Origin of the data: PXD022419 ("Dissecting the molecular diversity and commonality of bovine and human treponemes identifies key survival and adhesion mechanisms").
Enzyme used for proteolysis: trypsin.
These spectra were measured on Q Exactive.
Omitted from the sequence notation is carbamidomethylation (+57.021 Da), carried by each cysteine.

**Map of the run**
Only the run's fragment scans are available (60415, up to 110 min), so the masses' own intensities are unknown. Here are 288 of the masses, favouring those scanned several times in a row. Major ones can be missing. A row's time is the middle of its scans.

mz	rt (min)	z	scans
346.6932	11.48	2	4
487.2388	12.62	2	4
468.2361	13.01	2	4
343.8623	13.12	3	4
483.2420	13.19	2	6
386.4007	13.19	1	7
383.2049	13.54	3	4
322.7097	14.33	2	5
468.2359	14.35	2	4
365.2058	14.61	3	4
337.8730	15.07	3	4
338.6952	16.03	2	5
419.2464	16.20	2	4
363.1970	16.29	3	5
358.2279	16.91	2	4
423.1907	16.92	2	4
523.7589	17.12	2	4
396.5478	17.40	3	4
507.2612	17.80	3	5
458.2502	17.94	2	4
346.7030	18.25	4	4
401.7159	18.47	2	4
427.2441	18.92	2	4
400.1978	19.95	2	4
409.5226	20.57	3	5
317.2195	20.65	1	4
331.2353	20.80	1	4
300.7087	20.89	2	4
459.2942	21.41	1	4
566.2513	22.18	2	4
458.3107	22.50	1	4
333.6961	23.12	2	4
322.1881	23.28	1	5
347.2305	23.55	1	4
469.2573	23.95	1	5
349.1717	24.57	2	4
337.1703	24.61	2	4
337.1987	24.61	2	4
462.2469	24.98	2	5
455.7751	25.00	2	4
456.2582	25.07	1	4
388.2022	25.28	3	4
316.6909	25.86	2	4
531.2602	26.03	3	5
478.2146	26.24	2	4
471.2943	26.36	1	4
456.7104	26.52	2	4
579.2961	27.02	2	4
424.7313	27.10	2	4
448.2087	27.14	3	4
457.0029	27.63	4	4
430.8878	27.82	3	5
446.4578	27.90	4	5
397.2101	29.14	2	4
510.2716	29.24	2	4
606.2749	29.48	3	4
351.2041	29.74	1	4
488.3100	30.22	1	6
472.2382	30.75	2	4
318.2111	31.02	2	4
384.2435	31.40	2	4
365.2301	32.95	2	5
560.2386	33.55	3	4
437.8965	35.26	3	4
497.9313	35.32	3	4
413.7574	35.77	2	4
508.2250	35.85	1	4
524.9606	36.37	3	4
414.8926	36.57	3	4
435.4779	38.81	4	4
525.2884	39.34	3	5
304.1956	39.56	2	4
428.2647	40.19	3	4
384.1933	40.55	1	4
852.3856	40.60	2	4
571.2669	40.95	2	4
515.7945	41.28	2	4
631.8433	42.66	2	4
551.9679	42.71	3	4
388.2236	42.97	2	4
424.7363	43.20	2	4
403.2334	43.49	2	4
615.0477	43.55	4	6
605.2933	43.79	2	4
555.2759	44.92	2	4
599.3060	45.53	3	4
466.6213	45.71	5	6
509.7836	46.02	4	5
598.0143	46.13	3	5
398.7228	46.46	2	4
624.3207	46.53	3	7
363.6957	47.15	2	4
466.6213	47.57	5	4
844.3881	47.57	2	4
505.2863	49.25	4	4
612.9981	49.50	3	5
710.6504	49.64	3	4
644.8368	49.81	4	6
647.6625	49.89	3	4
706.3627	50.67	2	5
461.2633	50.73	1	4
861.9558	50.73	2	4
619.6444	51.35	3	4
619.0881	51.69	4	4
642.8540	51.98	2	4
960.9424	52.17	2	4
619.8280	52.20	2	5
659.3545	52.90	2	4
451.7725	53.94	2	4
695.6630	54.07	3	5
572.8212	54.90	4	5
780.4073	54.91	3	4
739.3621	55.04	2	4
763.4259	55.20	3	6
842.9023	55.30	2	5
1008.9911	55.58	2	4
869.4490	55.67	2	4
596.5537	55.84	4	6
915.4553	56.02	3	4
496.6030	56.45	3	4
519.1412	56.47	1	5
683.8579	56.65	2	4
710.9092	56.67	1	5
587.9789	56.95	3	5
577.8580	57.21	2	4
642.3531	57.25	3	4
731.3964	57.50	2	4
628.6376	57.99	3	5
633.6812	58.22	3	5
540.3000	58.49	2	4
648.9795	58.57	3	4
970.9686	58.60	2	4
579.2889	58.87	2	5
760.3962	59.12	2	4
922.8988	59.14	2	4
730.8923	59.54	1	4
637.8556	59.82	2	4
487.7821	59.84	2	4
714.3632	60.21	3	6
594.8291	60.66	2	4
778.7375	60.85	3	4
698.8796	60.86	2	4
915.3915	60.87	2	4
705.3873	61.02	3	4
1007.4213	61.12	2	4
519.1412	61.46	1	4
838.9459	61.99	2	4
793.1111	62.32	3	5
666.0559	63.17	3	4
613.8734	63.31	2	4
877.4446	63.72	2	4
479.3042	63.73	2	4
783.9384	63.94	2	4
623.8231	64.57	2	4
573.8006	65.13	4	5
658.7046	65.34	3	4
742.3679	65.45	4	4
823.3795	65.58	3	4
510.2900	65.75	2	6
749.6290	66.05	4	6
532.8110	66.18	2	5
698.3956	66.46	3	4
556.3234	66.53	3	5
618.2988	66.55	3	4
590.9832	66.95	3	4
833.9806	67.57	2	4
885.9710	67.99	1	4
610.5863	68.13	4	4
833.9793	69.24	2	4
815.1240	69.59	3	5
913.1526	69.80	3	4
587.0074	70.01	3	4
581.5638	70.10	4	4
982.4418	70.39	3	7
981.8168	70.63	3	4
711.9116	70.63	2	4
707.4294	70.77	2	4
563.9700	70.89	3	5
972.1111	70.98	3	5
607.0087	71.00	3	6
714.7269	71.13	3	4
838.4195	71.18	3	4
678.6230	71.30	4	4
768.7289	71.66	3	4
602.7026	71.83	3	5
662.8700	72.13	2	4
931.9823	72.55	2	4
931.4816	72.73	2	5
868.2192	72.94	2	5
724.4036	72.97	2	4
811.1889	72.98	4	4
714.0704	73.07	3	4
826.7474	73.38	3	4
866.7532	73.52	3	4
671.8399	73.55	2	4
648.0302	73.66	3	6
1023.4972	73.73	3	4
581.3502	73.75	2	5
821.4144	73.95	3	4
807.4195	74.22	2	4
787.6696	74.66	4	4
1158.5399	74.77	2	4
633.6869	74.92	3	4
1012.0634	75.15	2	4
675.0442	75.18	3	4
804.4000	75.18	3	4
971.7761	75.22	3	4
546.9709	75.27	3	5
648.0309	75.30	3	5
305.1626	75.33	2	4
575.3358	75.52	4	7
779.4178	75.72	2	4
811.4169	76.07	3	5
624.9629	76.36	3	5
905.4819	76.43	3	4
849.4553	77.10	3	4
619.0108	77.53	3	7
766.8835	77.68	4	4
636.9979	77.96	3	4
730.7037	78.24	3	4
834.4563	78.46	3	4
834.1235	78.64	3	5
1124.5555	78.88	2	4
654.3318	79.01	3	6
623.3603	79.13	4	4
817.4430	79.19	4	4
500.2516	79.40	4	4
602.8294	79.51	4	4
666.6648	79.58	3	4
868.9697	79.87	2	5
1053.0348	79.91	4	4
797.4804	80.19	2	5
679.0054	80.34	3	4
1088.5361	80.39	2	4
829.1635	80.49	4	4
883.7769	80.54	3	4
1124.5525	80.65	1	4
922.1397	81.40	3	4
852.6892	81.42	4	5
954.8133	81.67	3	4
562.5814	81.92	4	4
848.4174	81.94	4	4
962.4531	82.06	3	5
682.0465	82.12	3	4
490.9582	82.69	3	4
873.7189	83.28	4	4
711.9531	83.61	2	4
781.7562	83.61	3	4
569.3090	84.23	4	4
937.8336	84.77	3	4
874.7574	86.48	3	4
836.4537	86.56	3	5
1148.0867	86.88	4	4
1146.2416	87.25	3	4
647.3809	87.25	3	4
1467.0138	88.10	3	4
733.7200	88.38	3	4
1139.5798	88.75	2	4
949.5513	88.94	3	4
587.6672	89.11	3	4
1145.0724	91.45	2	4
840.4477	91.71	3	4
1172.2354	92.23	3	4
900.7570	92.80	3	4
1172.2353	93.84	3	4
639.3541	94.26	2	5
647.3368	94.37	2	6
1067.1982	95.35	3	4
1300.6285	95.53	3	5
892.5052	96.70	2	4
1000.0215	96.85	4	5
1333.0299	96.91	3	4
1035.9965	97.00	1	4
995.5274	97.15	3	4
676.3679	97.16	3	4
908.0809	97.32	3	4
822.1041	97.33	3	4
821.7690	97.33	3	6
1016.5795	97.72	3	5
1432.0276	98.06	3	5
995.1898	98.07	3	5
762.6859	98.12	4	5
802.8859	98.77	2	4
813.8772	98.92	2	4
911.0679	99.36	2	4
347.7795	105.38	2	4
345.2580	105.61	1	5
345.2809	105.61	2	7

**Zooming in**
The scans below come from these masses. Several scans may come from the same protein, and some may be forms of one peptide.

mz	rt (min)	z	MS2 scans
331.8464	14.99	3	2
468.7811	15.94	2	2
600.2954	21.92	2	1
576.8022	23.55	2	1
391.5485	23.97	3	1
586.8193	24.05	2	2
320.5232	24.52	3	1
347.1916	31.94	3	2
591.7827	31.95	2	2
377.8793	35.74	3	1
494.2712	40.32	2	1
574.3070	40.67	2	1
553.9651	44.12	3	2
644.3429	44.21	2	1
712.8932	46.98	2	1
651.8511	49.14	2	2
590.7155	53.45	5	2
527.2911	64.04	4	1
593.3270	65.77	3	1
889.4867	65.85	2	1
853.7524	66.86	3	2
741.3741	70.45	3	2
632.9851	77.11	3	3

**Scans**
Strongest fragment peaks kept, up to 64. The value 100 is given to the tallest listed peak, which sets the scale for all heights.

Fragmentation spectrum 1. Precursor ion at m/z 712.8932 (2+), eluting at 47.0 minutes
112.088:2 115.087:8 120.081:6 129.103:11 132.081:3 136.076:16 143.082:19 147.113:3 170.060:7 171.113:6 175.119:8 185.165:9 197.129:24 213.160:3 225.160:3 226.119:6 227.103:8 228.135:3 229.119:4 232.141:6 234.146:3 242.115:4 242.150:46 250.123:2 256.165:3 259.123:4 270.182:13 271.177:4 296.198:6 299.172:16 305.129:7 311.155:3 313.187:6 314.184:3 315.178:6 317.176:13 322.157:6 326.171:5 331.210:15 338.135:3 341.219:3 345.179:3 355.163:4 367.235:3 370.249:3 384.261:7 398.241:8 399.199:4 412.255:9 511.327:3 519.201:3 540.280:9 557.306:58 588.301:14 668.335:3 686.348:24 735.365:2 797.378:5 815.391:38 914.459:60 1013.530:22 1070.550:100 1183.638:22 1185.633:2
Proposed sequence: AAVIGVVEEPEVGR, confident, 99%
Source protein: Polyribonucleotide nucleotidyltransferase (pnp, A0A0B7H0R7, Treponema phagedenis)
Fragment annotation: 112.09 imm. R-NH3, 115.09 a2+, 143.08 b2+, 171.11 internal AV, 175.12 y1+, 185.17 internal VI-CO, 213.16 internal VI, 227.10 internal EP, 229.12 internal VE, 232.14 y2+, 242.15 b3+, 256.17 internal GVV, 270.18 internal VIG, 314.18 y3-NH3+, 326.17 internal PEV, 331.21 y3+, 341.22 internal AVIG, 384.26 a5+, 412.26 b5+, 511.33 b6+, 540.28 y5-NH3+, 557.31 y5+, 668.34 y6-H2O+, 686.35 y6+, 797.38 y7-H2O+, 815.39 y7+, 914.46 y8+, 1013.53 y9+, 1070.55 y10+, 1183.64 y11+

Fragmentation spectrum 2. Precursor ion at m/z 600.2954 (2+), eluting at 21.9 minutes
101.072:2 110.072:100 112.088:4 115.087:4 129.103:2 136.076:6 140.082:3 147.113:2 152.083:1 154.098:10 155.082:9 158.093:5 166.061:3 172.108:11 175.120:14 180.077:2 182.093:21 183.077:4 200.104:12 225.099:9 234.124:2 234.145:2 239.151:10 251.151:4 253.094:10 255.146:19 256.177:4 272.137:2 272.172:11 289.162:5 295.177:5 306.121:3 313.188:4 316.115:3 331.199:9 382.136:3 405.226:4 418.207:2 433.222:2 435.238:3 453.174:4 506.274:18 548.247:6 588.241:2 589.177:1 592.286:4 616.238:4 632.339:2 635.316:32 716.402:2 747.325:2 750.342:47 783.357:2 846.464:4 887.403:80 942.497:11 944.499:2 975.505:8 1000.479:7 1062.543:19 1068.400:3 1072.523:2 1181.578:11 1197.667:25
Proposed sequence: QAIHDEAYPR, confident, 99%
Source protein: Polyribonucleotide nucleotidyltransferase (pnp, A0A0B7H0R7, Treponema phagedenis)
Fragment annotation: 101.07 a1+, 110.07 imm. H, 112.09 imm. R-NH3, 136.08 imm. Y, 158.09 y1-NH3+, 172.11 a2+, 175.12 y1+, 182.09 b2-H2O+, 183.08 b2-NH3+, 200.10 b2+, 225.10 internal HD-CO, 251.15 internal IH, 253.09 internal HD, 255.15 y2-NH3+, 272.17 y2+, 295.18 b3-H2O+, 313.19 b3+, 316.12 internal DEA, 382.14 internal HDE, 418.21 y3-NH3+, 433.22 b4-NH3+, 435.24 y3+, 453.17 internal HDEA, 506.27 y4+, 548.25 b5-NH3+, 635.32 y5+, 750.34 y6+, 887.40 y7+, 1000.48 y8+

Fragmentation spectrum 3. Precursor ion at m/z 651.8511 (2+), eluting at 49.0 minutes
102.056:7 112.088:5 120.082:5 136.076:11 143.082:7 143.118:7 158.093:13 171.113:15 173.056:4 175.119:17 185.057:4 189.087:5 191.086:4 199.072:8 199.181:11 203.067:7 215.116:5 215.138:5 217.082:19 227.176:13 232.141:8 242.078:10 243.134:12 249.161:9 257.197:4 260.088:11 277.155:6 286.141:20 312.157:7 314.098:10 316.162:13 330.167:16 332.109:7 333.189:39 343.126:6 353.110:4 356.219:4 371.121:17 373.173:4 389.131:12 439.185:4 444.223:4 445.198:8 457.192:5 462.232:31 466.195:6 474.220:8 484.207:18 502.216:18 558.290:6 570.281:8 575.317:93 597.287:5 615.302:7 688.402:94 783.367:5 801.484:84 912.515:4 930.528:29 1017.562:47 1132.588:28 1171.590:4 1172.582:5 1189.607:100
Proposed sequence: IGDSELILETGR, confident, 99%
Source protein: Polyribonucleotide nucleotidyltransferase (pnp, A0A0B7H0R7, Treponema phagedenis)
Fragment annotation: 102.06 imm. E, 112.09 imm. R-NH3, 143.12 a2+, 158.09 y1-NH3+, 171.11 b2+, 173.06 internal GD, 175.12 y1+, 185.06 internal DS-H2O, 189.09 internal SE-CO, 199.07 internal SE-H2O, 199.18 internal LI-CO, 203.07 internal DS, 215.12 y2-NH3+, 215.14 internal EL-CO, 217.08 internal SE, 227.18 internal LI, 232.14 y2+, 242.08 internal GDS-H2O, 243.13 internal EL, 260.09 internal GDS, 286.14 b3+, 312.16 internal SEL-H2O, 314.10 internal DSE-H2O, 316.16 y3-NH3+, 330.17 internal SEL, 332.11 internal DSE, 333.19 y3+, 356.22 internal ELI, 373.17 b4+, 389.13 internal GDSE, 444.22 y4-H2O+, 445.20 internal DSEL, 462.23 y4+, 474.22 a5+, 484.21 b5-H2O+, 502.22 b5+, 558.29 y5-NH3+, 575.32 y5+, 597.29 b6-H2O+, 615.30 b6+, 688.40 y6+, 801.48 y7+, 912.52 y8-H2O+, 930.53 y8+, 1017.56 y9+, 1132.59 y10+, 1171.59 y11-H2O+, 1172.58 y11-NH3+, 1189.61 y11+

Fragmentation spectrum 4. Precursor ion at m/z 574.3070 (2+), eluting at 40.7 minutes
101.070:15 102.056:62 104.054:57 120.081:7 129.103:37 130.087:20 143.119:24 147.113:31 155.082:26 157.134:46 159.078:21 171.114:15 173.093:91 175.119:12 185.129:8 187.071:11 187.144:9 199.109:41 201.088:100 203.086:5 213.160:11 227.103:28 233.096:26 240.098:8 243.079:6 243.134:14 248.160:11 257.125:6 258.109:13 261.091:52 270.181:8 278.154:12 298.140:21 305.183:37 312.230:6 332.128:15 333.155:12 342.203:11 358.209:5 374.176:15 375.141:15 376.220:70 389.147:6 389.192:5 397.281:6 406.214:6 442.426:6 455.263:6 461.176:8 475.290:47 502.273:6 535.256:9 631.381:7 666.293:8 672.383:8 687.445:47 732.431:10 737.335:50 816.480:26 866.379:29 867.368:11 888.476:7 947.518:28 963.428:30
Proposed sequence: AEMEIVVAGTK, confident, 99%
Source protein: Polyribonucleotide nucleotidyltransferase (pnp, A0A0B7H0R7, Treponema phagedenis)
Fragment annotation: 102.06 imm. E, 104.05 imm. M, 129.10 y1-H2O+, 130.09 y1-NH3+, 143.12 internal VA-CO, 147.11 y1+, 159.08 internal GT, 171.11 internal VA, 173.09 a2+, 201.09 b2+, 213.16 internal IV, 233.10 internal EM-CO, 243.08 internal EM-H2O, 243.13 internal EI, 248.16 y2+, 261.09 internal EM, 270.18 internal VVA, 305.18 y3+, 312.23 internal IVV, 332.13 b3+, 342.20 internal EIV, 358.21 y4-H2O+, 374.18 internal MEI, 376.22 y4+, 461.18 b4+, 475.29 y5+, 687.45 y7+, 816.48 y8+, 947.52 y9+
Apparently also in the isolation window: ALPEAMEQMK [z=2] - 185.13 b2+, 278.15 y2+, 406.21 y3+, 535.26 y4+, 666.29 y5+, 737.34 y6+, 866.38 y7+, 963.43 y8+

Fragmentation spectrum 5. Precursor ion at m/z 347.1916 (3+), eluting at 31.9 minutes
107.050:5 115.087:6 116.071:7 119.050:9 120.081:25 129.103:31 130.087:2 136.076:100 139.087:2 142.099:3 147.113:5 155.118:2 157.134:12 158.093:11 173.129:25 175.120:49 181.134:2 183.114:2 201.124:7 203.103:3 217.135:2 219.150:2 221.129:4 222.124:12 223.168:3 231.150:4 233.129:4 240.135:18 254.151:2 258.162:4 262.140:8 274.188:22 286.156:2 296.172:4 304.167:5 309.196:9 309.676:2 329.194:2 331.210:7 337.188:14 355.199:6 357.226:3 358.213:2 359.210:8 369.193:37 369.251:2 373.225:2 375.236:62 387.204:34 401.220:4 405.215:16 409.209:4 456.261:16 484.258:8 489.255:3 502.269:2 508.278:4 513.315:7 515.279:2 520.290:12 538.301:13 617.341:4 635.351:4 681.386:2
Proposed sequence: EKFPYTVR, confident, 99%
Source protein: Polyribonucleotide nucleotidyltransferase (pnp, A0A0B7H0R7, Treponema phagedenis)
Fragment annotation: 120.08 imm. F, 136.08 imm. Y, 158.09 y1-NH3+, 173.13 internal TV-CO, 175.12 y1+, 183.11 internal TV-H2O, 201.12 internal TV, 240.14 b2-H2O+, 274.19 y2+, 357.23 y3-H2O+, 358.21 y3-NH3+, 373.23 internal KFP, 375.24 y3+, 387.20 b3-H2O+, 405.22 b3+, 484.26 b4-H2O+, 502.27 b4+, 520.29 y4-H2O+, 538.30 y4+, 617.34 y5-H2O+, 635.35 y5+

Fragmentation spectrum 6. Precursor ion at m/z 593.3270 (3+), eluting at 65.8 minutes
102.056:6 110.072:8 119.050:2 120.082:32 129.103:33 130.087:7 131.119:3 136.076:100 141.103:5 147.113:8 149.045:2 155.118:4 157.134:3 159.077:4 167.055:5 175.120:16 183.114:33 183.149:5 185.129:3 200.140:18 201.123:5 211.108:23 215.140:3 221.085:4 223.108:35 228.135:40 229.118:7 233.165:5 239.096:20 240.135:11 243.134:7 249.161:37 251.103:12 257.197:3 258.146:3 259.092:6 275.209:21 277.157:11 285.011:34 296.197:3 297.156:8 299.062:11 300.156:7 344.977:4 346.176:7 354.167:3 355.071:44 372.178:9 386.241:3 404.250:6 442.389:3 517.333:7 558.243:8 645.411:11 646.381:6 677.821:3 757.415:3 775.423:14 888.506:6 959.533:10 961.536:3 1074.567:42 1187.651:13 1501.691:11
Proposed sequence: LNLSYIDALEELEKK, confident, 99%
Source protein: Polyribonucleotide nucleotidyltransferase (pnp, A0A0B7H0R7, Treponema phagedenis)
Fragment annotation: 102.06 imm. E, 129.10 y1-H2O+, 130.09 y1-NH3+, 136.08 imm. Y, 147.11 y1+, 200.14 a2+, 211.11 b2-NH3+, 228.14 b2+, 257.20 y2-H2O+, 275.21 y2+, 300.16 internal IDA, 354.17 internal LEE-H2O, 372.18 internal LEE, 386.24 y3-H2O+, 404.25 y3+, 517.33 y4+, 646.38 y5+, 757.42 y6-H2O+, 775.42 y6+, 888.51 y7+, 959.53 y8+, 1074.57 y9+, 1187.65 y10+

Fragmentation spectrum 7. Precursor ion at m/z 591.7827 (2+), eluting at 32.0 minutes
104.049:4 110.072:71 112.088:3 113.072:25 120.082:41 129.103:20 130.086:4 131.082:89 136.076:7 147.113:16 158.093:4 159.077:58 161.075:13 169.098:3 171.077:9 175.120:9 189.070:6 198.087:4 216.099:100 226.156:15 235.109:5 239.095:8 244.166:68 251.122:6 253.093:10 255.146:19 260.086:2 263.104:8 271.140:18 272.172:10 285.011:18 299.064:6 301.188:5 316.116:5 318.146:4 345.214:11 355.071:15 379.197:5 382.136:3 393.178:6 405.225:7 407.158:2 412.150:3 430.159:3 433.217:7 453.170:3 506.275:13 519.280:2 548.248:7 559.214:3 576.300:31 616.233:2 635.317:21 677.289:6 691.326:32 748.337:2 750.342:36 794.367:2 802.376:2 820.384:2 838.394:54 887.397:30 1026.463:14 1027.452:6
Relative to scan 2, the neutral mass is about 17.03 Da lighter. Recurring here: that scan's y1+, y2+, y4+, y5+, y6+ and y7+.
Proposed sequence: [Gln->pyro-Glu]-QAIHDEAYPR, confident, 99%
Source protein: Polyribonucleotide nucleotidyltransferase (pnp, A0A0B7H0R7, Treponema phagedenis)
Fragment annotation: 110.07 imm. H, 112.09 imm. R-NH3, 136.08 imm. Y, 158.09 y1-NH3+, 175.12 y1+, 255.15 y2-NH3+, 272.17 y2+, 316.12 internal DEA, 382.14 internal HDE, 405.23 a4+, 433.22 b4+, 453.17 internal HDEA, 506.28 y4+, 548.25 b5+, 635.32 y5+, 677.29 b6+, 748.34 b7+, 750.34 y6+, 887.40 y7+
Apparently also in the isolation window: SAGMFDGSSTPK [z=2] - 147.11 y1+, 159.08 b2+, 216.10 b3+, 244.17 y2+, 345.21 y3+, 519.28 y5+, 576.30 y6+, 691.33 y7+, 838.39 y8+, 1026.46 y10+

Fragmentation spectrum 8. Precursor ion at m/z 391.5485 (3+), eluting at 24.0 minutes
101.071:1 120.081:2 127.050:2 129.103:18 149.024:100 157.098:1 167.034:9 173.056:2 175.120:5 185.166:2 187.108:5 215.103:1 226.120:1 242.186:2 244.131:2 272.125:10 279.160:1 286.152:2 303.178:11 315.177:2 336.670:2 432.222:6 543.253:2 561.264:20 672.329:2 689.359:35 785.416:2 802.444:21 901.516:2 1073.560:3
Proposed sequence: VGDVLKEEQR, confident, 99%
Source protein: Polyribonucleotide nucleotidyltransferase (pnp, A0A0B7H0R7, Treponema phagedenis)
Fragment annotation: 101.07 imm. Q, 129.10 a2+, 157.10 b2+, 173.06 internal GD, 175.12 y1+, 187.11 internal DV-CO, 215.10 internal DV, 242.19 internal LK, 244.13 a3+, 272.13 b3+, 286.15 y2-NH3+, 303.18 y2+, 336.67 y5-NH3++, 432.22 y3+, 543.25 y4-H2O+, 561.26 y4+, 672.33 y5-NH3+, 689.36 y5+, 785.42 y6-NH3+, 802.44 y6+, 901.52 y7+, 1073.56 y9+

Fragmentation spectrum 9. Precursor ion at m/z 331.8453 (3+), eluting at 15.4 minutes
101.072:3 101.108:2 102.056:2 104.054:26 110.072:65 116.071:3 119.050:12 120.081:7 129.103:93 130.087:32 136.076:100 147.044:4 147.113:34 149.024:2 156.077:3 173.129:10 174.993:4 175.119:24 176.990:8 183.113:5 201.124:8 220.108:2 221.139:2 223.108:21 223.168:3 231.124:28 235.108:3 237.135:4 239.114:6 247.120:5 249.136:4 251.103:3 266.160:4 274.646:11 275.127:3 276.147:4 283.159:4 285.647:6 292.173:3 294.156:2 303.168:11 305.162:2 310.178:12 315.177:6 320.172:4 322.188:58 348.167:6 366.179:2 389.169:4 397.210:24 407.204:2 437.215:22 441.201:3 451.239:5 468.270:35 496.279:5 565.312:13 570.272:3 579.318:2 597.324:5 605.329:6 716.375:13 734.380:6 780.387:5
Proposed sequence: MKHTVSYK, confident, 99%
Source protein: Polyribonucleotide nucleotidyltransferase (pnp, A0A0B7H0R7, Treponema phagedenis)
Fragment annotation: 101.11 imm. K, 104.05 imm. M, 110.07 imm. H, 129.10 y1-H2O+, 130.09 y1-NH3+, 136.08 imm. Y, 147.11 y1+, 310.18 y2+, 397.21 b3+, 496.28 y4+, 579.32 b5-H2O+, 597.32 b5+, 716.38 y6-H2O+, 734.38 y6+

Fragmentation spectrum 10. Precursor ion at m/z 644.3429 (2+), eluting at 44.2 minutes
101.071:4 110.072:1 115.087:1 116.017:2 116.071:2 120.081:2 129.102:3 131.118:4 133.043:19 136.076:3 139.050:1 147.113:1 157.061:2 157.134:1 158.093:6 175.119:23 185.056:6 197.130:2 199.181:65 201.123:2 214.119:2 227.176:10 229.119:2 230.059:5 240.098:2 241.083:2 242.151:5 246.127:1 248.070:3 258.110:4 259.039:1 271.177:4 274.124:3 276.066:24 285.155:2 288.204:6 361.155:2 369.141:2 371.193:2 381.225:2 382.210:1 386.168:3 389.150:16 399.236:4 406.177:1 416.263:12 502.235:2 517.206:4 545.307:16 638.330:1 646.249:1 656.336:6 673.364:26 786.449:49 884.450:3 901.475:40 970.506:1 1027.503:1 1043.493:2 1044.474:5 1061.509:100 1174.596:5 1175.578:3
Proposed sequence: IICDLQEQLR, confident, 99%
Source protein: Polyribonucleotide nucleotidyltransferase (pnp, A0A0B7H0R7, Treponema phagedenis)
Fragment annotation: 101.07 imm. Q, 133.04 imm. C(cam), 158.09 y1-NH3+, 175.12 y1+, 199.18 a2+, 201.12 internal DL-CO, 227.18 b2+, 229.12 internal DL, 240.10 internal QE-H2O, 242.15 internal LQ, 246.13 internal IC-CO, 248.07 internal CD-CO, 258.11 internal QE, 271.18 y2-NH3+, 274.12 internal IC, 276.07 internal CD, 288.20 y2+, 371.19 internal LQE, 386.17 internal QEQ, 389.15 internal ICD, 399.24 y3-NH3+, 416.26 y3+, 502.24 b4+, 517.21 internal CDLQ, 545.31 y4+, 656.34 y5-NH3+, 673.36 y5+, 786.45 y6+, 884.45 y7-NH3+, 901.48 y7+, 1043.49 y8-H2O+, 1044.47 y8-NH3+, 1061.51 y8+, 1174.60 y9+

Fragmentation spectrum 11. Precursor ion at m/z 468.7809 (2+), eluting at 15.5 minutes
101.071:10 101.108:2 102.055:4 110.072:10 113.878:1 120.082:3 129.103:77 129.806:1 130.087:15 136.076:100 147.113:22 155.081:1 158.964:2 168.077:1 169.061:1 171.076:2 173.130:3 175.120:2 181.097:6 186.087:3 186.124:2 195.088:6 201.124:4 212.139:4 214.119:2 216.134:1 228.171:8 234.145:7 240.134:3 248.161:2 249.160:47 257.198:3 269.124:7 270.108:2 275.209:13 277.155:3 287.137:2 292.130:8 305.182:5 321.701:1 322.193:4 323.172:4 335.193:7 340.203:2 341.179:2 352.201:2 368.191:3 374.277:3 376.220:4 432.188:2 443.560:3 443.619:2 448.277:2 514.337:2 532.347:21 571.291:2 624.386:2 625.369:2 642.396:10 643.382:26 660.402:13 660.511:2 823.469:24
Proposed sequence: IYQGTVKK, confident, 99%
Source protein: Polyribonucleotide nucleotidyltransferase (pnp, A0A0B7H0R7, Treponema phagedenis)
Fragment annotation: 101.07 imm. Q, 101.11 imm. K, 129.10 y1-H2O+, 130.09 y1-NH3+, 136.08 imm. Y, 147.11 y1+, 173.13 internal TV-CO, 186.09 internal QG, 201.12 internal TV, 228.17 internal VK, 249.16 a2+, 257.20 y2-H2O+, 269.12 internal QGT-H2O, 275.21 y2+, 277.16 b2+, 287.14 internal QGT, 292.13 internal YQ, 321.70 y6-H2O++, 322.19 y6-NH3++, 374.28 y3+, 514.34 y5-H2O+, 532.35 y5+, 642.40 y6-H2O+, 643.38 y6-NH3+, 660.40 y6+, 823.47 y7+

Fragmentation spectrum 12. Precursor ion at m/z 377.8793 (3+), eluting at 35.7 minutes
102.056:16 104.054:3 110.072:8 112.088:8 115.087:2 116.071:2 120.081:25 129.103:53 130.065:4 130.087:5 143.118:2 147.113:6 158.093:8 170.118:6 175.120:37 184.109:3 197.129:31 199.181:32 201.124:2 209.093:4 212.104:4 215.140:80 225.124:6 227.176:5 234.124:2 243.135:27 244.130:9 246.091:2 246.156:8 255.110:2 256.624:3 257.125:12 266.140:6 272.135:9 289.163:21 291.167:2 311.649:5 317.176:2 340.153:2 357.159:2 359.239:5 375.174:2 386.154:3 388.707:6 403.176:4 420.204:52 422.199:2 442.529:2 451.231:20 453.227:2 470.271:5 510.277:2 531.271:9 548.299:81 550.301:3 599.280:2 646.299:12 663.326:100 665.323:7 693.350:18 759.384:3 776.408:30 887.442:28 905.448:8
Proposed sequence: LLEIDKMNR, confident, 99%
Source protein: Polyribonucleotide nucleotidyltransferase (pnp, A0A0B7H0R7, Treponema phagedenis)
Fragment annotation: 102.06 imm. E, 104.05 imm. M, 112.09 imm. R-NH3, 158.09 y1-NH3+, 175.12 y1+, 199.18 a2+, 215.14 internal LE-CO, 225.12 internal LE-H2O, 227.18 b2+, 243.14 internal LE, 244.13 internal DK, 246.09 internal MN, 266.14 y4-NH3++, 272.14 y2-NH3+, 289.16 y2+, 388.71 y6++, 403.18 y3-NH3+, 420.20 y3+, 453.23 y7++, 531.27 y4-NH3+, 548.30 y4+, 646.30 y5-NH3+, 663.33 y5+, 759.38 y6-NH3+, 776.41 y6+, 887.44 y7-H2O+, 905.45 y7+

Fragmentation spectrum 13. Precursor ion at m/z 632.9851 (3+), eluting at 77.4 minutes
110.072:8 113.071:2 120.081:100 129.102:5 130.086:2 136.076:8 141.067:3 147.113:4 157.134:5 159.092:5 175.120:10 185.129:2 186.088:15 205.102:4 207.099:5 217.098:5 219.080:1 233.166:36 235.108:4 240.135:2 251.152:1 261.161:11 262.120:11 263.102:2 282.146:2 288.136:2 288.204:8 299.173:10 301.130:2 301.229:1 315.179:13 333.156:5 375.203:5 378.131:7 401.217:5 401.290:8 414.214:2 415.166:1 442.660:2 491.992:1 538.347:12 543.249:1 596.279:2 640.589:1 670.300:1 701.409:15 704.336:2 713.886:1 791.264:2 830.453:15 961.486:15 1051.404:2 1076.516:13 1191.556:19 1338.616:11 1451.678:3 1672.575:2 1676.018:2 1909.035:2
Proposed sequence: LFNALFDDMEYHILR, confident, 99%
Source protein: Polyribonucleotide nucleotidyltransferase (pnp, A0A0B7H0R7, Treponema phagedenis)
Fragment annotation: 110.07 imm. H, 120.08 imm. F, 136.08 imm. Y, 157.13 internal AL-CO, 175.12 y1+, 185.13 internal AL, 186.09 internal NA, 233.17 a2+, 235.11 internal FD-CO, 251.15 internal HI, 261.16 b2+, 262.12 internal FN, 263.10 internal FD, 288.20 y2+, 299.17 internal NAL, 301.13 internal YH, 333.16 internal FNA, 375.20 b3+, 378.13 internal FDD, 401.29 y3+, 414.21 internal YHI, 538.35 y4+, 596.28 y9++, 701.41 y5+, 830.45 y6+, 961.49 y7+, 1076.52 y8+, 1191.56 y9+, 1338.62 y10+, 1451.68 y11+

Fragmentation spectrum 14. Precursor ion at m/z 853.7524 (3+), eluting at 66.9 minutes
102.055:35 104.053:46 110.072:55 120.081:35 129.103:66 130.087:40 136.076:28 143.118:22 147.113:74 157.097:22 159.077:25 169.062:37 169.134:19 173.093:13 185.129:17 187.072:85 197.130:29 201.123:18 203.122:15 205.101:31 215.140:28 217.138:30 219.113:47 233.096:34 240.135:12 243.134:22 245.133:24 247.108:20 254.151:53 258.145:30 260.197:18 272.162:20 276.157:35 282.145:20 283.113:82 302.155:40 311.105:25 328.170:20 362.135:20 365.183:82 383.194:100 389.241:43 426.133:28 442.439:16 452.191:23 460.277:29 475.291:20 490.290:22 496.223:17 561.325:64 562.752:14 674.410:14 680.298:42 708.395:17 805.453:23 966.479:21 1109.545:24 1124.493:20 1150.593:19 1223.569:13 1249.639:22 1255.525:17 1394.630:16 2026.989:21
Proposed sequence: EGITMVEGGAHEVSEEVMLTALEK, probable, 90%
Source protein: Polyribonucleotide nucleotidyltransferase (pnp, A0A0B7H0R7, Treponema phagedenis)
Fragment annotation: 102.06 a1+, 104.05 imm. M, 110.07 imm. H, 129.10 y1-H2O+, 130.09 y1-NH3+, 147.11 y1+, 159.08 a2+, 169.06 b2-H2O+, 187.07 b2+, 258.15 y2-H2O+, 272.16 a3+, 276.16 y2+, 282.15 b3-H2O+, 383.19 b4-H2O+, 389.24 y3+, 460.28 y4+, 561.33 y5+, 674.41 y6+, 805.45 y7+, 1249.64 y11+

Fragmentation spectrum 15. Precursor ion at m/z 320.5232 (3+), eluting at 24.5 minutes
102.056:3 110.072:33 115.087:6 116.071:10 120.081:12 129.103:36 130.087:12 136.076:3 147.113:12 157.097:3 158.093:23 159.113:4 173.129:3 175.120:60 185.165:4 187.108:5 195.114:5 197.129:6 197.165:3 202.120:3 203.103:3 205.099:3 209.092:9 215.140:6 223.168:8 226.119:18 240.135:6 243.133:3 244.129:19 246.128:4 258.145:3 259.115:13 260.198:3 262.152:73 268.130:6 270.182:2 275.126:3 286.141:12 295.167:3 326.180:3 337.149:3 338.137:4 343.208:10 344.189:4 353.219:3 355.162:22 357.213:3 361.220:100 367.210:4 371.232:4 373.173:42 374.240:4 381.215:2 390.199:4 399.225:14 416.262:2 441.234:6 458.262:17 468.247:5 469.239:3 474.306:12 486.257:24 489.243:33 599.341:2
Proposed sequence: DKEILVSR, confident, 99%
Source protein: Polyribonucleotide nucleotidyltransferase (pnp, A0A0B7H0R7, Treponema phagedenis)
Fragment annotation: 102.06 imm. E, 158.09 y1-NH3+, 159.11 internal VS-CO, 175.12 y1+, 187.11 internal VS, 215.14 internal EI-CO, 226.12 b2-H2O+, 240.14 internal KE-H2O, 243.13 internal EI, 244.13 b2+, 258.15 internal KE, 262.15 y2+, 343.21 y3-H2O+, 353.22 internal KEI-H2O, 355.16 b3-H2O+, 361.22 y3+, 371.23 internal KEI, 373.17 b3+, 458.26 a4+, 468.25 b4-H2O+, 474.31 y4+, 486.26 b4+, 599.34 b5+

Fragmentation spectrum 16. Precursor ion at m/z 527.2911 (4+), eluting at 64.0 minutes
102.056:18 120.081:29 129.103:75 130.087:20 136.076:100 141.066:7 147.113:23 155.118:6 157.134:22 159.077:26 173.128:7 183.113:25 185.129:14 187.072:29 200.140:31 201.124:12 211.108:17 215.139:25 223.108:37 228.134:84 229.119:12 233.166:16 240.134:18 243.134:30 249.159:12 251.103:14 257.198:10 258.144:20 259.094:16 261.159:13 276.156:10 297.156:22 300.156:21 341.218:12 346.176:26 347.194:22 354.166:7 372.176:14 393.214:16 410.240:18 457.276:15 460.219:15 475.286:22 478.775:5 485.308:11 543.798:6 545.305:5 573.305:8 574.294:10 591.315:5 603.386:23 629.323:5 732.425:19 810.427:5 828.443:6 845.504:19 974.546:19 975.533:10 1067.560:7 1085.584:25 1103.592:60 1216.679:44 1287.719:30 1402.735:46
Compared with scan 6, the neutral mass is about 328.18 Da heavier. The peaks in common include scan 6's b2+ and y1+. Moved by the same mass: scan 6's y2+ to 603.39 (y5+ here), y3+ to 732.43 (y6+ here), y4+ to 845.50 (y7+ here), y5+ to 974.55 (y8+ here), y6+ to 1103.59 (y9+ here).
Proposed sequence: LNLSYIDALEELEKKAEK, confident, 99%
Source protein: Polyribonucleotide nucleotidyltransferase (pnp, A0A0B7H0R7, Treponema phagedenis)
Fragment annotation: 102.06 imm. E, 129.10 y1-H2O+, 130.09 y1-NH3+, 136.08 imm. Y, 147.11 y1+, 157.13 internal AL-CO, 159.08 internal DA-CO, 173.13 internal LS-CO, 183.11 internal LS-H2O, 185.13 internal AL, 187.07 internal DA, 200.14 a2+, 201.12 internal LS, 211.11 b2-NH3+, 215.14 internal LE-CO, 223.11 internal SY-CO, 228.13 b2+, 229.12 internal ID, 243.13 internal LE, 251.10 internal SY, 257.20 internal KK, 258.14 y2-H2O+, 259.09 internal EE, 276.16 y2+, 300.16 internal IDA, 341.22 b3+, 347.19 y3+, 354.17 internal LEE-H2O, 372.18 internal LEE, 410.24 b4-H2O+, 457.28 y4-H2O+, 475.29 y4+, 478.78 y8-H2O++, 543.80 y9-NH3++, 573.31 b5-H2O+, 574.29 b5-NH3+, 591.32 b5+, 603.39 y5+, 732.43 y6+, 845.50 y7+, 974.55 y8+, 1085.58 y9-H2O+, 1103.59 y9+, 1216.68 y10+, 1287.72 y11+, 1402.74 y12+

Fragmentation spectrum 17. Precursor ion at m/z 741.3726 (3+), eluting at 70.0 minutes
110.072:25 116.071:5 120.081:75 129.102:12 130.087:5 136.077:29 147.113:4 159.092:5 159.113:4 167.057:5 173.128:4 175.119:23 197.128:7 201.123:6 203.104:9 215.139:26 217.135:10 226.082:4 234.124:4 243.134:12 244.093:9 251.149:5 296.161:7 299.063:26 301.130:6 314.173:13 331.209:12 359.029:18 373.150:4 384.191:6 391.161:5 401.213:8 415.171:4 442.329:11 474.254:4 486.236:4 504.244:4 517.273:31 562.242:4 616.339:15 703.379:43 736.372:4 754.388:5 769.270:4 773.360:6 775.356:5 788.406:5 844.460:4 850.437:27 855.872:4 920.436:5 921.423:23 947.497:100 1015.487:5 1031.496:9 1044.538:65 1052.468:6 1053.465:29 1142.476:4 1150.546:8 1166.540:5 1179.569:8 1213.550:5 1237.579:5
Proposed sequence: ENFILHYNFPPFSVGEVGR, confident, 99%
Source protein: Polyribonucleotide nucleotidyltransferase (pnp, A0A0B7H0R7, Treponema phagedenis)
Fragment annotation: 110.07 imm. H, 120.08 imm. F, 136.08 imm. Y, 175.12 y1+, 226.08 b2-H2O+, 244.09 b2+, 251.15 internal LH, 301.13 internal HY, 331.21 y3+, 373.15 b3-H2O+, 391.16 b3+, 415.17 internal HYN, 474.25 y9++, 486.24 b4-H2O+, 504.24 b4+, 517.27 y5+, 562.24 internal HYNF, 616.34 y6+, 703.38 y7+, 736.37 b6-H2O+, 754.39 b6+, 850.44 y8+, 947.50 y9+, 1015.49 b18-H2O++, 1031.50 b8+, 1044.54 y10+

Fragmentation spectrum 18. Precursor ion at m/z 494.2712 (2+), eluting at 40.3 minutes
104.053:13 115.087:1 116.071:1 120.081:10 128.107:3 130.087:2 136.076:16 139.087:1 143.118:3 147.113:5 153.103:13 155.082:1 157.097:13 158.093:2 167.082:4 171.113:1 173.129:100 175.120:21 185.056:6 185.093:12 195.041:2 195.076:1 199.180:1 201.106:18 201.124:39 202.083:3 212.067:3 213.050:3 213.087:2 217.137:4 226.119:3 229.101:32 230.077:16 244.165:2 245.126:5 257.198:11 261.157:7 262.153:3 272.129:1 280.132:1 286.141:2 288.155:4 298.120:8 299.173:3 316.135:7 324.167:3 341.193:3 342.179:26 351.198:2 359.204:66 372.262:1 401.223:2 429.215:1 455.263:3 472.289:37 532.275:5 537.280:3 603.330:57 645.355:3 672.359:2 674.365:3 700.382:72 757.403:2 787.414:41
Proposed sequence: SLSPMIPSR, confident, 99%
Source protein: Polyribonucleotide nucleotidyltransferase (pnp, A0A0B7H0R7, Treponema phagedenis)
Fragment annotation: 104.05 imm. M, 157.10 internal SP-CO, 158.09 y1-NH3+, 167.08 internal SP-H2O, 173.13 a2+, 175.12 y1+, 185.09 internal SP, 201.11 internal PM-CO, 201.12 b2+, 229.10 internal PM, 245.13 y2-NH3+, 262.15 y2+, 288.16 b3+, 298.12 internal SPM-H2O, 316.14 internal SPM, 341.19 y3-H2O+, 342.18 y3-NH3+, 359.20 y3+, 429.22 internal LSPM, 455.26 y4-NH3+, 472.29 y4+, 603.33 y5+, 700.38 y6+, 787.41 y7+

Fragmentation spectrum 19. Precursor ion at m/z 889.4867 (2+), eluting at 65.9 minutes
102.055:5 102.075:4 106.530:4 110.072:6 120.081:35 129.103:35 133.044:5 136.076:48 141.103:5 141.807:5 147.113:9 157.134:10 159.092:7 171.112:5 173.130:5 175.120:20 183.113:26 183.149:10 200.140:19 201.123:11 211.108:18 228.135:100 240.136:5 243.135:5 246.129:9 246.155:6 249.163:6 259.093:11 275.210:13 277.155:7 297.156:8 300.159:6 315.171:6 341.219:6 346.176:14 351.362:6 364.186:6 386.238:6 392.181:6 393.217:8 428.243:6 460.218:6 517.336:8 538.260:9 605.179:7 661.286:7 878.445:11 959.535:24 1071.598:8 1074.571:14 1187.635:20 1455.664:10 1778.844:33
The same neutral mass as scan 6, at another charge and at about the same time. Recurring here: that scan's b2+, y1+, y2+, y4+, y8+ and y9+.
Proposed sequence: LNLSYIDALEELEKK, confident, 99%
Source protein: Polyribonucleotide nucleotidyltransferase (pnp, A0A0B7H0R7, Treponema phagedenis)
Fragment annotation: 102.06 imm. E, 129.10 y1-H2O+, 136.08 imm. Y, 147.11 y1+, 173.13 internal LS-CO, 183.11 internal LS-H2O, 200.14 a2+, 201.12 internal LS, 211.11 b2-NH3+, 228.14 b2+, 243.14 internal LE, 249.16 internal YI-CO, 259.09 internal EE, 275.21 y2+, 277.16 internal YI, 341.22 b3+, 346.18 internal LSY-H2O, 364.19 internal LSY, 386.24 y3-H2O+, 392.18 internal YID, 517.34 y4+, 959.54 y8+, 1074.57 y9+

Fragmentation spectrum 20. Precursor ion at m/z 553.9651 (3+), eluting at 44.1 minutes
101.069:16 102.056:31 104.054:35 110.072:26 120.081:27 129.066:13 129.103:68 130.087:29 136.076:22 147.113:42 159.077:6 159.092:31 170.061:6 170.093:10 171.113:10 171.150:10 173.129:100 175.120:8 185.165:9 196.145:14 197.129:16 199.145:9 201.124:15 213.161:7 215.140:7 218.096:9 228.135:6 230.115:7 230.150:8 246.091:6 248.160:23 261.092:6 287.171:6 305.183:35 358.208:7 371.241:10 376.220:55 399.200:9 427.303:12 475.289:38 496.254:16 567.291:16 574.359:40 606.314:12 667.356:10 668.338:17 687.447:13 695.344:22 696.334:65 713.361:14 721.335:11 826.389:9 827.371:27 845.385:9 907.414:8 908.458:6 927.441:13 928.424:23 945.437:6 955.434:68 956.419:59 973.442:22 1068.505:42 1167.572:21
Relative to scan 4, the neutral mass is about 512.27 Da heavier. The peaks in common include that scan's y1+, y2+, y3+, y4+, y5+ and y7+. Shifted by that mass: that scan's b2+ to 713.36 (b6+ here), b4+ to 973.44 (b8+ here).
Proposed sequence: QIDRAEMEIVVAGTK, confident, 99%
Source protein: Polyribonucleotide nucleotidyltransferase (pnp, A0A0B7H0R7, Treponema phagedenis)
Fragment annotation: 101.07 a1+, 102.06 imm. E, 104.05 imm. M, 129.07 internal AG, 129.10 y1-H2O+, 130.09 y1-NH3+, 147.11 y1+, 159.08 internal GT, 171.11 internal VA, 171.15 internal VV-CO, 185.17 internal IV-CO, 199.15 internal VV, 213.16 internal IV, 228.14 internal VAG, 230.12 internal AGT, 230.15 y2-H2O+, 248.16 y2+, 261.09 internal EM, 287.17 y3-H2O+, 305.18 y3+, 358.21 y4-H2O+, 376.22 y4+, 475.29 y5+, 496.25 b4-NH3+, 567.29 b5-NH3+, 574.36 y6+, 687.45 y7+, 695.34 b6-H2O+, 696.33 b6-NH3+, 713.36 b6+, 826.39 b7-H2O+, 827.37 b7-NH3+, 955.43 b8-H2O+, 956.42 b8-NH3+, 973.44 b8+

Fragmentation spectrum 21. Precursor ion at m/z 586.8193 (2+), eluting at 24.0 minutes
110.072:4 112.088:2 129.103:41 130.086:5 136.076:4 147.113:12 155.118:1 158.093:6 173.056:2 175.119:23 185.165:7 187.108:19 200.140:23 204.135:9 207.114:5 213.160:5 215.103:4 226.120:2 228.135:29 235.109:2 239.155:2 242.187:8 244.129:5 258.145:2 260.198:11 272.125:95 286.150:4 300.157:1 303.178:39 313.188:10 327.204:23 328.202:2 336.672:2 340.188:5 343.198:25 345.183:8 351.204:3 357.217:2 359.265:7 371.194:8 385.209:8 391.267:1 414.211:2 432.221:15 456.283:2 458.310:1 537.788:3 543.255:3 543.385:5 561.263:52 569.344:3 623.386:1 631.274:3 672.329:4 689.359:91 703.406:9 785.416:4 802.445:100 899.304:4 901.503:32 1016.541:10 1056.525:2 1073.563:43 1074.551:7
Same neutral mass as scan 8, at another charge and at about the same time. Shared peaks include that scan's y1+, y2+, y3+, y4+, y5+, y6+, y7+ and y9+.
Proposed sequence: VGDVLKEEQR, confident, 99%
Source protein: Polyribonucleotide nucleotidyltransferase (pnp, A0A0B7H0R7, Treponema phagedenis)
Fragment annotation: 112.09 imm. R-NH3, 129.10 a2+, 158.09 y1-NH3+, 173.06 internal GD, 175.12 y1+, 185.17 internal VL-CO, 187.11 internal DV-CO, 213.16 internal VL, 215.10 internal DV, 242.19 internal LK, 244.13 a3+, 258.15 internal KE, 272.13 b3+, 286.15 y2-NH3+, 303.18 y2+, 336.67 y5-NH3++, 343.20 a4+, 345.18 y5++, 371.19 b4+, 385.21 internal GDVL, 414.21 y3-H2O+, 432.22 y3+, 456.28 internal DVLK, 543.26 y4-H2O+, 561.26 y4+, 672.33 y5-NH3+, 689.36 y5+, 785.42 y6-NH3+, 802.45 y6+, 901.50 y7+, 1016.54 y8+, 1056.53 y9-NH3+, 1073.56 y9+

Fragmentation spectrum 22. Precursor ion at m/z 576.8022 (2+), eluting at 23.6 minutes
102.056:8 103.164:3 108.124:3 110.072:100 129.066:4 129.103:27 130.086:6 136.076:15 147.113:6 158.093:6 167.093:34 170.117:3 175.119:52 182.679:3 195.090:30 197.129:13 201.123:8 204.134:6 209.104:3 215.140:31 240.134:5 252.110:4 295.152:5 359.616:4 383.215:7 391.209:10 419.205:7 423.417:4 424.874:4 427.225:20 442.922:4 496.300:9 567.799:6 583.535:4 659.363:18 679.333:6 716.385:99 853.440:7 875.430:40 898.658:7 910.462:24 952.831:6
Proposed sequence: EIGHGYLAHR, confident, 99%
Source protein: Polyribonucleotide nucleotidyltransferase (pnp, A0A0B7H0R7, Treponema phagedenis)
Fragment annotation: 102.06 a1+, 110.07 imm. H, 136.08 imm. Y, 158.09 y1-NH3+, 167.09 internal GH-CO, 175.12 y1+, 195.09 internal GH, 209.10 internal AH, 215.14 a2+, 252.11 internal GHG, 295.15 y2-NH3+, 383.22 y3+, 419.21 b4-H2O+, 427.23 y7++, 496.30 y4+, 567.80 parent-H2O++, 659.36 y5+, 716.39 y6+, 853.44 y7+, 910.46 y8+

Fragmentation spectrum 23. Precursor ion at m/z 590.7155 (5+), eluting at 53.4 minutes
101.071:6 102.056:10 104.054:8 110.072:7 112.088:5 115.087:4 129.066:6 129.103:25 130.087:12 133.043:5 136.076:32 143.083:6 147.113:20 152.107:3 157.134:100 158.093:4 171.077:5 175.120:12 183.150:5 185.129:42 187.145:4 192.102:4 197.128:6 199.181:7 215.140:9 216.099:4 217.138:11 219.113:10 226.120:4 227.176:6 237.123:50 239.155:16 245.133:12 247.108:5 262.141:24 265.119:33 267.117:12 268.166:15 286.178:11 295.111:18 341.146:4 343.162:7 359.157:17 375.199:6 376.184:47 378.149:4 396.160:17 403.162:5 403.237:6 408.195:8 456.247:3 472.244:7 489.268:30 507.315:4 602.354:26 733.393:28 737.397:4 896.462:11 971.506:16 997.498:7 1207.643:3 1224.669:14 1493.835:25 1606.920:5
Proposed sequence: NTEEIRPITCEIGVLPRPHGSAVFTR, probable, 90%
Source protein: Polyribonucleotide nucleotidyltransferase (pnp, A0A0B7H0R7, Treponema phagedenis)
Fragment annotation: 102.06 imm. E, 110.07 imm. H, 112.09 imm. R-NH3, 133.04 imm. C(cam), 158.09 y1-NH3+, 175.12 y1+, 216.10 b2+, 737.40 y7+, 971.51 y9+, 1207.64 y11-NH3+, 1224.67 y11+, 1493.84 y14+, 1606.92 y15+
Apparently also in the isolation window: ALTYMLLNDK [z=2] - 147.11 y1+, 185.13 b2+, 262.14 y2+, 286.18 b3+, 376.18 y3+, 489.27 y4+, 602.35 y5+, 733.39 y6+, 896.46 y7+

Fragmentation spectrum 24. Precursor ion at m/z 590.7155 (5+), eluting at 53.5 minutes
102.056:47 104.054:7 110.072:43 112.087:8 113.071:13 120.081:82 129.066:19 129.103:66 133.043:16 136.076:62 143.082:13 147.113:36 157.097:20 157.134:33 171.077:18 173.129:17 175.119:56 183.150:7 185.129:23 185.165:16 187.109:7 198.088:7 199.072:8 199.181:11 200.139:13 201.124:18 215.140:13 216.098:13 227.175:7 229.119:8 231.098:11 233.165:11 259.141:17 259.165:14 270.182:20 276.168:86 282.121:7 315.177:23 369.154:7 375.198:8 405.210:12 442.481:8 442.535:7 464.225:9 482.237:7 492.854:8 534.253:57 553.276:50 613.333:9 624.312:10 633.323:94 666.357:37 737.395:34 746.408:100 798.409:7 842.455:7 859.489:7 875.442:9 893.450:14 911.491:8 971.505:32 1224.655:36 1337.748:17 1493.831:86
The same precursor as scan 23 and at about the same time. Recurring here: scan 23's b2+, y1+, y7+, y9+, y11+ and y14+.
Proposed sequence: NTEEIRPITCEIGVLPRPHGSAVFTR, probable, 90%
Source protein: Polyribonucleotide nucleotidyltransferase (pnp, A0A0B7H0R7, Treponema phagedenis)
Fragment annotation: 102.06 imm. E, 110.07 imm. H, 112.09 imm. R-NH3, 120.08 imm. F, 133.04 imm. C(cam), 175.12 y1+, 198.09 b2-H2O+, 199.07 b2-NH3+, 216.10 b2+, 259.14 y2-NH3+, 270.18 internal IGV, 276.17 y2+, 666.36 y18+++, 737.40 y7+, 859.49 y16-H2O++, 971.51 y9+, 1224.66 y11+, 1337.75 y12+, 1493.83 y14+
Apparently also in the isolation window: GSHSLAIASSLLVEETR [z=3] - 282.12 b3+, 369.15 b4+, 405.21 y3+, 482.24 b5+, 534.25 y4+, 553.28 b6+, 633.32 y5+, 746.41 y6+

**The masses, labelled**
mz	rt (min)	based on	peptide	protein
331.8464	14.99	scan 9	MKHTVSYK	pnp
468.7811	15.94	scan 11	IYQGTVKK	pnp
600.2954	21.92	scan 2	QAIHDEAYPR	pnp
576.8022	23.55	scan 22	EIGHGYLAHR	pnp
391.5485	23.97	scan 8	VGDVLKEEQR	pnp
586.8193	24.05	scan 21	VGDVLKEEQR	pnp
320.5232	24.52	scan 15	DKEILVSR	pnp
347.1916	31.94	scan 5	EKFPYTVR	pnp
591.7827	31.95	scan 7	[Gln->pyro-Glu]-QAIHDEAYPR	pnp
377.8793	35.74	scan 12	LLEIDKMNR	pnp
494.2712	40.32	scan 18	SLSPMIPSR	pnp
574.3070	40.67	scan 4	AEMEIVVAGTK	pnp
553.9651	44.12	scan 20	QIDRAEMEIVVAGTK	pnp
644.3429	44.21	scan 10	IICDLQEQLR	pnp
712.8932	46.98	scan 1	AAVIGVVEEPEVGR	pnp
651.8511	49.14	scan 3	IGDSELILETGR	pnp
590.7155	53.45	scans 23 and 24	NTEEIRPITCEIGVLPRPHGSAVFTR	pnp
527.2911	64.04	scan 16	LNLSYIDALEELEKKAEK	pnp
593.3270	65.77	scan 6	LNLSYIDALEELEKK	pnp
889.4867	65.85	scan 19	LNLSYIDALEELEKK	pnp
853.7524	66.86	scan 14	EGITMVEGGAHEVSEEVMLTALEK	pnp
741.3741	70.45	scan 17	ENFILHYNFPPFSVGEVGR	pnp
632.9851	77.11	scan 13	LFNALFDDMEYHILR	pnp

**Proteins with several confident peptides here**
- Scans 1, 2, 3, 4, 5, 6, 7, 8, 9, 10, 11, 12, 13, 14, 15, 16, 17, 18, 19, 20, 21, 22, 23 and 24: 20 peptides of Polyribonucleotide nucleotidyltransferase (pnp, A0A0B7H0R7, Treponema phagedenis). These scans cover residues 1-20, 84-91, 167-205, 212-221, 242-251, 291-305, 319-344, 373-391, 398-424, 608-629, 660-669 and 674-700 of its 700 residues.